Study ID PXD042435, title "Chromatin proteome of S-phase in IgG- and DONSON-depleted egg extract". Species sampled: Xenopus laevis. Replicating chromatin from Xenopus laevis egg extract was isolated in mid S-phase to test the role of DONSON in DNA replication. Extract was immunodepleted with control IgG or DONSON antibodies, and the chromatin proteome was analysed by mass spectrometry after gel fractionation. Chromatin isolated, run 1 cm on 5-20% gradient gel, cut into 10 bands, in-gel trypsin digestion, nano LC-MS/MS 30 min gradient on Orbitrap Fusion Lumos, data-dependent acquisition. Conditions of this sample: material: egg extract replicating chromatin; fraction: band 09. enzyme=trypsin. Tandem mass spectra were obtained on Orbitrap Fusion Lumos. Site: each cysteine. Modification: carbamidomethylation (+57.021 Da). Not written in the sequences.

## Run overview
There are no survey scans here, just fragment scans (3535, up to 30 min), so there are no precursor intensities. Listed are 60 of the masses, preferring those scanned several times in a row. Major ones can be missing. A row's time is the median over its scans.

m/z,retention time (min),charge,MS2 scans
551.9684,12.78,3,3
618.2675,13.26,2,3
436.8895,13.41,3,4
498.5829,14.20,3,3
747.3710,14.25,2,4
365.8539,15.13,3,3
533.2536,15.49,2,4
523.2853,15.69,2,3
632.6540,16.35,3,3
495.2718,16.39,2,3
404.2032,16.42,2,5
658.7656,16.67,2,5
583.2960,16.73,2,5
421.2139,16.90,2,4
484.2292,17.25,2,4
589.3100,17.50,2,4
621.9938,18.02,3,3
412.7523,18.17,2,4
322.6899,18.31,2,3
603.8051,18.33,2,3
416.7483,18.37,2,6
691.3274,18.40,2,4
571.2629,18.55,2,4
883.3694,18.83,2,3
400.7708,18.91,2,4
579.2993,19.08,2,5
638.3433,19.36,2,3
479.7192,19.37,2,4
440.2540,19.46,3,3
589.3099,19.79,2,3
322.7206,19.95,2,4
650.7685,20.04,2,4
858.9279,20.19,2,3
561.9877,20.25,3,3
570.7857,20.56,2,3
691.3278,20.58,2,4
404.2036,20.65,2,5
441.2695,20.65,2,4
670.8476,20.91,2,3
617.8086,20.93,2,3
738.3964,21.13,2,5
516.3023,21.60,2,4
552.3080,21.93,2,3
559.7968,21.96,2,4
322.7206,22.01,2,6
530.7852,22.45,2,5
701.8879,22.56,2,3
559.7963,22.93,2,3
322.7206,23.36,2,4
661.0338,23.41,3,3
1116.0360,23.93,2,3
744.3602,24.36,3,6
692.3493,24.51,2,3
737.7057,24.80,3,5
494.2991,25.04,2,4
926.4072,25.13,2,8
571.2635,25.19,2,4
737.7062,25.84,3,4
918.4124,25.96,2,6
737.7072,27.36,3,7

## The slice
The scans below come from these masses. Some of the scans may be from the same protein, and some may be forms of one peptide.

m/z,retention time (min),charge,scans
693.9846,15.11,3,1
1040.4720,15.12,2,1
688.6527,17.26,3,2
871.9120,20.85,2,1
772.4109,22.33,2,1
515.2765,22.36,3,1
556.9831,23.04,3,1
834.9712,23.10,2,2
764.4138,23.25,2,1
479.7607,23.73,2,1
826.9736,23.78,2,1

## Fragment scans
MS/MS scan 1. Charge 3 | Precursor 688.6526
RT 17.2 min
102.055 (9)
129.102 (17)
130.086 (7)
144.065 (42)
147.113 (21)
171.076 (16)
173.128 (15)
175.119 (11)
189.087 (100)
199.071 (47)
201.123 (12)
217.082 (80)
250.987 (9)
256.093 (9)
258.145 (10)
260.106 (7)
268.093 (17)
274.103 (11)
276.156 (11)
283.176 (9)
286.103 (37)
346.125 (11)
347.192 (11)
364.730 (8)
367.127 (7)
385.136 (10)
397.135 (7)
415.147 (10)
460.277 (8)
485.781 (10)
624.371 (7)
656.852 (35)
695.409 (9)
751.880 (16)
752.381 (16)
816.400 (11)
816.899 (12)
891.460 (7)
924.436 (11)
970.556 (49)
First choice: DTSEEGSEMQPGKVELAEK
Match confidence: 0.90
Other candidates: none close
Protein: Regulator of chromosome condensation (rcc1, P25183)
Assigned peaks: 189.09 (a2) | 217.08 (b2) | 970.56 (y9) | 199.07 (b2-H2O) | 286.10 (b3-H2O) | 147.11 (y1) | 129.10 (y1-H2O) | 752.38 (y14++ iso1) | 751.88 (y14++) | 816.90 (y15++ iso1) | 274.10 (int. EGS) | 924.44 (y17++) | 276.16 (y2) | 816.40 (y15++) | 347.19 (y3) | 346.13 (int. SEE) | 485.78 (y9++) | 415.15 (b4-H2O) | 258.15 (y2-H2O) | 256.09 (int. EGS-H2O) | 102.06 (imm. E) | 283.18 (int. PGK) | 460.28 (y4) | 260.11 (int. MQ) | 130.09 (y1-NH3) | 624.37 (int. PGKVEL)

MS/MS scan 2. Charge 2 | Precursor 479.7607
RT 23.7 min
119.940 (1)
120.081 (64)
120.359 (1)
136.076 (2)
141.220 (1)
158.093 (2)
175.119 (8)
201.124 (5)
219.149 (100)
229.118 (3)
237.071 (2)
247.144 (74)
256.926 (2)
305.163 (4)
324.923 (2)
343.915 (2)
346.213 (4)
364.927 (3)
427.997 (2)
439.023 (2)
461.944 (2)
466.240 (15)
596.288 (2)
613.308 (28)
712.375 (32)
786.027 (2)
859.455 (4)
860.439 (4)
First choice: VFVFGSFR
Match confidence: 0.99
Other candidates: none close
Protein: Regulator of chromosome condensation (rcc1, P25183)
Assigned peaks: 219.15 (a2) | 247.14 (b2) | 120.08 (imm. F) | 712.38 (y6) | 613.31 (y5) | 466.24 (y4) | 175.12 (y1) | 305.16 (y2-NH3) | 346.21 (b3) | 859.46 (y7) | 596.29 (y5-NH3) | 158.09 (y1-NH3)

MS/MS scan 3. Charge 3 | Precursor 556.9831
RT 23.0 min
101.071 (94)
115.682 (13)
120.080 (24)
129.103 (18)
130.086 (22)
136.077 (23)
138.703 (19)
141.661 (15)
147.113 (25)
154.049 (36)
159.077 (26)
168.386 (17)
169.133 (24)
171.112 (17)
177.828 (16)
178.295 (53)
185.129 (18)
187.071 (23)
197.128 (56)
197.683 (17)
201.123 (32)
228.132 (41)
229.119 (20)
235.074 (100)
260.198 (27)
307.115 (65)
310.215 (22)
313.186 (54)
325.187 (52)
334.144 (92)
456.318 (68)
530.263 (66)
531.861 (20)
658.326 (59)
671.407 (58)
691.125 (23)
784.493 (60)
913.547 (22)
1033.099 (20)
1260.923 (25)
First choice: SM[Oxidation]VPVQVQINTPVIK
Match confidence: 0.99
Other candidates: none close
Protein: Regulator of chromosome condensation (rcc1, P25183)
Assigned peaks: 235.07 (b2) | 101.07 (imm. Q) | 334.14 (b3) | 456.32 (y4) | 530.26 (b5) | 784.49 (y7) | 658.33 (b6) | 671.41 (y6) | 325.19 (int. PVQ) | 260.20 (y2) | 147.11 (y1) | 130.09 (y1-NH3) | 310.22 (int. PVI) | 129.10 (y1-H2O)

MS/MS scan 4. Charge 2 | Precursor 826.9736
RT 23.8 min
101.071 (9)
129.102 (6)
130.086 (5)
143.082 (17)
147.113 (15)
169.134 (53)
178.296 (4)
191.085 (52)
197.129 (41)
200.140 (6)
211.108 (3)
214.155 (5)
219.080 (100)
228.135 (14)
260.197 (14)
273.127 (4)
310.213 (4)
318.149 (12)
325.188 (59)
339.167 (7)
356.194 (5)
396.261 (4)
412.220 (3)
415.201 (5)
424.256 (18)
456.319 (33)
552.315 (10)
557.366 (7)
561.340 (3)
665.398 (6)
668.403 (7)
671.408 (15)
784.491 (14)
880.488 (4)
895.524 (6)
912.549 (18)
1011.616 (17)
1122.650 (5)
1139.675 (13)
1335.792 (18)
Relative to scan 3, this peptide measures about 15.99 Da lighter. Recurring here: that scan's y1, y2, y4, y6 and y7. Moved by the same mass: that scan's b2 to 219.08, b3 to 318.15.
First choice: SMVPVQVQINTPVIK
Match confidence: 0.99
Other candidates: none close
Protein: Regulator of chromosome condensation (rcc1, P25183)
Assigned peaks: 219.08 (b2) | 325.19 (int. PVQ) | 169.13 (int. VP-CO) | 191.09 (a2) | 197.13 (int. VP) | 456.32 (y4) | 1335.79 (y12) | 912.55 (y8) | 424.26 (int. VPVQ) | 1011.62 (y9) | 147.11 (y1) | 671.41 (y6) | 228.14 (int. VQ) | 260.20 (y2) | 784.49 (y7) | 1139.68 (y10) | 318.15 (b3) | 552.32 (int. PVQVQ) | 101.07 (imm. Q) | 668.40 (y12++) | 557.37 (y5) | 129.10 (y1-H2O) | 665.40 (int. PVQVQI) | 895.52 (y8-NH3) | 200.14 (int. VQ-CO) | 130.09 (y1-NH3) | 356.19 (int. QVQ) | 415.20 (b4) | 1122.65 (y10-NH3) | 310.21 (int. PVI) | 561.34 (y10-H2O++) | 412.22 (int. NTPV)

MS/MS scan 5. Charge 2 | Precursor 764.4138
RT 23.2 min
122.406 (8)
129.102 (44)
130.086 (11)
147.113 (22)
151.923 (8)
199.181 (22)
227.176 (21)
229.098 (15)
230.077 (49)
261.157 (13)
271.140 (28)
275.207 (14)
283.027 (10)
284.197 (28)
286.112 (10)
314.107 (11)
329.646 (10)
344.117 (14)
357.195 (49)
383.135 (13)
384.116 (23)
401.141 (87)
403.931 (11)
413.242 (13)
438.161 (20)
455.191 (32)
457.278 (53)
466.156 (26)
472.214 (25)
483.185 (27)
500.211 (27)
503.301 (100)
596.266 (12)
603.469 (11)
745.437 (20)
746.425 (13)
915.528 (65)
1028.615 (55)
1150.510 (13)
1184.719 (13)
First choice: DNNGVIGLLEPMKK
Match confidence: 0.99
Other candidates: none close
Protein: Regulator of chromosome condensation (rcc1, P25183)
Assigned peaks: 503.30 (y4) | 401.14 (b4) | 915.53 (y8) | 1028.62 (y9) | 357.20 (int. PMK) | 230.08 (b2) | 129.10 (y1-H2O) | 271.14 (int. NGV) | 284.20 (int. IGL) | 500.21 (b5) | 483.19 (b5-NH3) | 472.21 (a5) | 384.12 (b4-NH3) | 199.18 (int. LL-CO) | 147.11 (y1) | 227.18 (int. LL) | 344.12 (b3) | 275.21 (y2) | 413.24 (int. GLLE) | 383.14 (b4-H2O) | 596.27 (b6-NH3) | 130.09 (y1-NH3) | 286.11 (int. NNG)

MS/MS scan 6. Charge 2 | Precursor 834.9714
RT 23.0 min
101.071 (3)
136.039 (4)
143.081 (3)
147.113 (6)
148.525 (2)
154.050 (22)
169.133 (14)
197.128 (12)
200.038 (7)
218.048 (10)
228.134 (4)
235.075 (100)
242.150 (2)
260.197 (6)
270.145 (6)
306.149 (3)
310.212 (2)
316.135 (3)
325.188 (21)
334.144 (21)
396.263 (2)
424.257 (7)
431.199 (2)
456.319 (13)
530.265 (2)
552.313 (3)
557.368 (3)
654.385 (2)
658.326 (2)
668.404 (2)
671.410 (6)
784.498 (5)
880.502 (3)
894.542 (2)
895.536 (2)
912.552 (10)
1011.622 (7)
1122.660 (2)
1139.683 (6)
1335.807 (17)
Same neutral mass as scan 3, in a different charge state and at about the same time. Shared peaks include scan 3's b3, b5, b6, y1, y2, y4, y6 and y7.
First choice: SM[Oxidation]VPVQVQINTPVIK
Match confidence: 0.99
Other candidates: none close
Protein: Regulator of chromosome condensation (rcc1, P25183)
Assigned peaks: 235.08 (b2) | 325.19 (int. PVQ) | 334.14 (b3) | 1335.81 (y12) | 169.13 (int. VP-CO) | 456.32 (y4) | 197.13 (int. VP) | 912.55 (y8) | 424.26 (int. VPVQ) | 1011.62 (y9) | 260.20 (y2) | 270.15 (b3-CH4SO) | 1139.68 (y10) | 147.11 (y1) | 671.41 (y6) | 784.50 (y7) | 228.13 (int. VQ) | 306.15 (a3) | 316.14 (b3-H2O) | 557.37 (y5) | 101.07 (imm. Q) | 552.31 (int. PVQVQ) | 895.54 (y8-NH3) | 668.40 (y12++) | 242.15 (int. QI) | 658.33 (b6) | 1122.66 (y10-NH3) | 310.21 (int. PVI) | 431.20 (b4) | 654.39 (y6-NH3) | 894.54 (y8-H2O) | 530.27 (b5)

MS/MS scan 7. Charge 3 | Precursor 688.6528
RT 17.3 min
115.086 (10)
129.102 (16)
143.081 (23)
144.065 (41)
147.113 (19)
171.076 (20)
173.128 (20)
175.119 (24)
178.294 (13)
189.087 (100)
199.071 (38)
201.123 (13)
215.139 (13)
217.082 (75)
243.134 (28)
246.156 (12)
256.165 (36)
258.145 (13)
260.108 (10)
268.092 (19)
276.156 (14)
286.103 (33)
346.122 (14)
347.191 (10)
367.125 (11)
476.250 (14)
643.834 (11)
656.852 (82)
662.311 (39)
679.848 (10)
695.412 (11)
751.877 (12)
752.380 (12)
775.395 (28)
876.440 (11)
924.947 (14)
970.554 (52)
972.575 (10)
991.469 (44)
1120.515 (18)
The same precursor as scan 1 and at about the same time. Recurring here: that scan's b2, y1, y2, y3, y9 and y14++.
First choice: DTSEEGSEMQPGKVELAEK
Match confidence: 0.90
Other candidates: none close
Protein: Regulator of chromosome condensation (rcc1, P25183)
Assigned peaks: 189.09 (a2) | 217.08 (b2) | 970.55 (y9) | 199.07 (b2-H2O) | 286.10 (b3-H2O) | 147.11 (y1) | 129.10 (y1-H2O) | 346.12 (int. SEE) | 276.16 (y2) | 258.15 (y2-H2O) | 752.38 (y14++ iso1) | 751.88 (y14++) | 347.19 (y3) | 679.85 (y12++)
Probably mixed in: AALENTLGETEAR/2 at m/z 687.85, with 143.08 (b2) | 175.12 (y1) | 246.16 (y2) | 256.17 (b3) | 662.31 (y6) | 775.40 (y7) | 876.44 (y8)

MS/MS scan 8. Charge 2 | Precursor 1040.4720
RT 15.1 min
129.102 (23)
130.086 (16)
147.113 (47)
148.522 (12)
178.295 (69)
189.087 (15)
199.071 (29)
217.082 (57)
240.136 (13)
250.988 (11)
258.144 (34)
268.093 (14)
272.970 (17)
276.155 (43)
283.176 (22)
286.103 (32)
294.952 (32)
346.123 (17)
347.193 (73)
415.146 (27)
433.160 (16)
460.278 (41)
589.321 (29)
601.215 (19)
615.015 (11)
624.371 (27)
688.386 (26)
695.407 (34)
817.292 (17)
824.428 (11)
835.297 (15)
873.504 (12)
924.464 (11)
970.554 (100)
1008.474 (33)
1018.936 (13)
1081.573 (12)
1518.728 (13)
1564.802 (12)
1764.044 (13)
Relative to scan 7, this peptide measures about 15.99 Da heavier. The peaks in common include scan 7's b2, y1, y2, y3 and y9.
First choice: DTSEEGSEM[Oxidation]QPGKVELAEK
Match confidence: 0.99
Other candidates: none close
Protein: Regulator of chromosome condensation (rcc1, P25183)
Assigned peaks: 970.55 (y9) | 347.19 (y3) | 217.08 (b2) | 147.11 (y1) | 276.16 (y2) | 460.28 (y4) | 258.14 (y2-H2O) | 1008.47 (prec-CH4SO++) | 286.10 (b3-H2O) | 199.07 (b2-H2O) | 589.32 (y5) | 415.15 (b4-H2O) | 624.37 (int. PGKVEL) | 688.39 (y6) | 129.10 (y1-H2O) | 283.18 (int. PGK) | 601.22 (b6-H2O) | 346.12 (int. SEE) | 817.29 (b8-H2O) | 130.09 (y1-NH3) | 433.16 (b4) | 835.30 (b8) | 189.09 (a2) | 1518.73 (y14) | 1081.57 (y10-NH3) | 873.50 (y8)

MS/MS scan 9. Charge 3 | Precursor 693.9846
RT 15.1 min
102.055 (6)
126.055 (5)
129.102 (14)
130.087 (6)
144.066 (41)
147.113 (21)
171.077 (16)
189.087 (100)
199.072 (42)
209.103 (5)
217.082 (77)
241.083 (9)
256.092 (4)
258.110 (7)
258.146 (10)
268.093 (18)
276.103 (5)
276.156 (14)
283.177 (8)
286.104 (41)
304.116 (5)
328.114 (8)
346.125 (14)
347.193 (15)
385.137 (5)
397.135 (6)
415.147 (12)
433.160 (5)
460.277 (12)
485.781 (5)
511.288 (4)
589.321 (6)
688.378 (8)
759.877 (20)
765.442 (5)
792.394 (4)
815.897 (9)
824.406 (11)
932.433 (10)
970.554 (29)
The same neutral mass as scan 8, at another charge and at about the same time. Recurring here: that scan's b4, y1, y2, y3, y4, y5, y6 and y9.
First choice: DTSEEGSEM[Oxidation]QPGKVELAEK
Match confidence: 0.99
Other candidates: none close
Protein: Regulator of chromosome condensation (rcc1, P25183)
Assigned peaks: 189.09 (a2) | 217.08 (b2) | 199.07 (b2-H2O) | 286.10 (b3-H2O) | 970.55 (y9) | 147.11 (y1) | 759.88 (y14++) | 347.19 (y3) | 346.13 (int. SEE) | 276.16 (y2) | 129.10 (y1-H2O) | 460.28 (y4) | 415.15 (b4-H2O) | 824.41 (y15++) | 258.15 (y2-H2O) | 932.43 (y17++) | 815.90 (y15-NH3++) | 688.38 (y6) | 328.11 (int. SEE-H2O) | 283.18 (int. PGK) | 102.06 (imm. E) | 589.32 (y5) | 130.09 (y1-NH3) | 276.10 (int. M[Oxidation]Q) | 485.78 (y9++) | 433.16 (b4) | 304.12 (b3) | 511.29 (int. PGKVE)

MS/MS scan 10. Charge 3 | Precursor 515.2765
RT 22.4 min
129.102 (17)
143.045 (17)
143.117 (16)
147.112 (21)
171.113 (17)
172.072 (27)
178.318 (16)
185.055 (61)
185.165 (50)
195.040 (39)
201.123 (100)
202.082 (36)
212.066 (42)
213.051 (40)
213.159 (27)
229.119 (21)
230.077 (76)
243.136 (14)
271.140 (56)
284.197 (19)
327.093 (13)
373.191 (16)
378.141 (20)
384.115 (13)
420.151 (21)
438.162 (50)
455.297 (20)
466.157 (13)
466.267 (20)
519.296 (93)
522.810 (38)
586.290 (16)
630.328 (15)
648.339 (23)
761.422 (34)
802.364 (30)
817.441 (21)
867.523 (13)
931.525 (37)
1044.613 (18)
Relative to scan 5, the neutral mass is about 15.99 Da heavier. Recurring here: scan 5's b2 and y1. Shifted by that mass: that scan's y4 to 519.30, y8 to 931.53, y9 to 1044.61.
First choice: DNNGVIGLLEPM[Oxidation]KK
Match confidence: 0.99
Other candidates: none close
Protein: Regulator of chromosome condensation (rcc1, P25183)
Assigned peaks: 519.30 (y4) | 230.08 (b2) | 271.14 (int. NGV) | 185.17 (int. VI-CO) | 212.07 (b2-H2O) | 213.05 (b2-NH3) | 522.81 (y9++) | 931.53 (y8) | 202.08 (a2) | 761.42 (y6) | 172.07 (int. NG) | 213.16 (int. VI) | 648.34 (y5) | 147.11 (y1) | 466.27 (y8++) | 455.30 (y4-CH4SO) | 284.20 (int. IGL) | 1044.61 (y9) | 171.11 (int. IG) | 129.10 (y1-H2O) | 143.12 (int. IG-CO) | 373.19 (int. PM[Oxidation]K) | 630.33 (y5-H2O) | 243.14 (int. LE) | 327.09 (b3-NH3) | 384.12 (b4-NH3)

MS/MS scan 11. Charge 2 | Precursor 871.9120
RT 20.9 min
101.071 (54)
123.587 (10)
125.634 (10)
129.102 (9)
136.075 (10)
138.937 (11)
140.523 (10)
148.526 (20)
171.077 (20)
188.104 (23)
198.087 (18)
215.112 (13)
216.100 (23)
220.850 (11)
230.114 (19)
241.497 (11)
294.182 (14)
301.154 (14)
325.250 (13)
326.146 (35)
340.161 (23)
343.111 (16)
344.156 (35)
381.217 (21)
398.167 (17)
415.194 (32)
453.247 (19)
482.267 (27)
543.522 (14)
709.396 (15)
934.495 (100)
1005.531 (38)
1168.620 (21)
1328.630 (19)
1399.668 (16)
First choice: NTQACYAPQNLTSFK
Match confidence: 0.99
Other candidates: none close
Protein: Regulator of chromosome condensation (rcc1, P25183)
Assigned peaks: 934.50 (y8) | 101.07 (imm. Q) | 1005.53 (y9) | 326.15 (b3-H2O) | 344.16 (b3) | 415.19 (b4) | 482.27 (y4) | 340.16 (int. PQN) | 216.10 (b2) | 188.10 (a2) | 381.22 (y3) | 1168.62 (y10) | 230.11 (int. TQ) | 453.25 (int. PQNL) | 1328.63 (y11) | 198.09 (b2-H2O) | 398.17 (b4-NH3) | 1399.67 (y12) | 709.40 (y6) | 301.15 (int. TQA) | 294.18 (y2) | 136.08 (imm. Y) | 129.10 (y1-H2O)

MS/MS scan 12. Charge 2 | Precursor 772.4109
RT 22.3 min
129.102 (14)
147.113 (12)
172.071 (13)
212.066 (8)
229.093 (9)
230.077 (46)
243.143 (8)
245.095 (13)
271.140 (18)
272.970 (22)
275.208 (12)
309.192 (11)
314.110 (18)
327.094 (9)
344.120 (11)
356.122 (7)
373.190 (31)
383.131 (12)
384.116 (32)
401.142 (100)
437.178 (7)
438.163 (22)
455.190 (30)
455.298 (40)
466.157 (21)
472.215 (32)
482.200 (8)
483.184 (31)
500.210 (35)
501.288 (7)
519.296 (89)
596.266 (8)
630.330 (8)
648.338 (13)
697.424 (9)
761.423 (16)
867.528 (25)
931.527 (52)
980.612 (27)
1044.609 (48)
Same neutral mass as scan 10, in a different charge state and at about the same time. The peaks in common include that scan's b2, y1, y4, y5, y6, y8 and y9.
First choice: DNNGVIGLLEPM[Oxidation]KK
Match confidence: 0.99
Other candidates: none close
Protein: Regulator of chromosome condensation (rcc1, P25183)
Assigned peaks: 401.14 (b4) | 519.30 (y4) | 931.53 (y8) | 1044.61 (y9) | 230.08 (b2) | 455.30 (y4-CH4SO) | 500.21 (b5) | 384.12 (b4-NH3) | 472.22 (a5) | 373.19 (int. PM[Oxidation]K) | 483.18 (b5-NH3) | 980.61 (y9-CH4SO) | 867.53 (y8-CH4SO) | 271.14 (int. NGV) | 761.42 (y6) | 129.10 (y1-H2O) | 245.10 (int. PM[Oxidation]) | 648.34 (y5) | 172.07 (int. NG) | 275.21 (y2) | 383.13 (b4-H2O) | 147.11 (y1) | 344.12 (b3) | 229.09 (int. NN) | 327.09 (b3-NH3) | 697.42 (y6-CH4SO) | 482.20 (b5-H2O) | 596.27 (b6-NH3) | 212.07 (b2-H2O) | 630.33 (y5-H2O) | 501.29 (y4-H2O)

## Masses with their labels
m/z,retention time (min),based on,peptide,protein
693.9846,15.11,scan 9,DTSEEGSEM[Oxidation]QPGKVELAEK,rcc1
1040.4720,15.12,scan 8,DTSEEGSEM[Oxidation]QPGKVELAEK,rcc1
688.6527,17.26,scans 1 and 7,DTSEEGSEMQPGKVELAEK,rcc1
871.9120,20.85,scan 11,NTQACYAPQNLTSFK,rcc1
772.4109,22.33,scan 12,DNNGVIGLLEPM[Oxidation]KK,rcc1
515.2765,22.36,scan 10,DNNGVIGLLEPM[Oxidation]KK,rcc1
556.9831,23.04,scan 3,SM[Oxidation]VPVQVQINTPVIK,rcc1
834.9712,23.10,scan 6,SM[Oxidation]VPVQVQINTPVIK,rcc1
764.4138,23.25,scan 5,DNNGVIGLLEPMKK,rcc1
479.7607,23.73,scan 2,VFVFGSFR,rcc1
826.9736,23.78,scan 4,SMVPVQVQINTPVIK,rcc1

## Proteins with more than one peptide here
- Scans 1, 2, 3, 4, 5, 6, 7, 8, 9, 10, 11 and 12: 5 peptides of Regulator of chromosome condensation (rcc1, P25183). These scans cover residues 108-126, 146-182 and 281-295 of its 424 residues.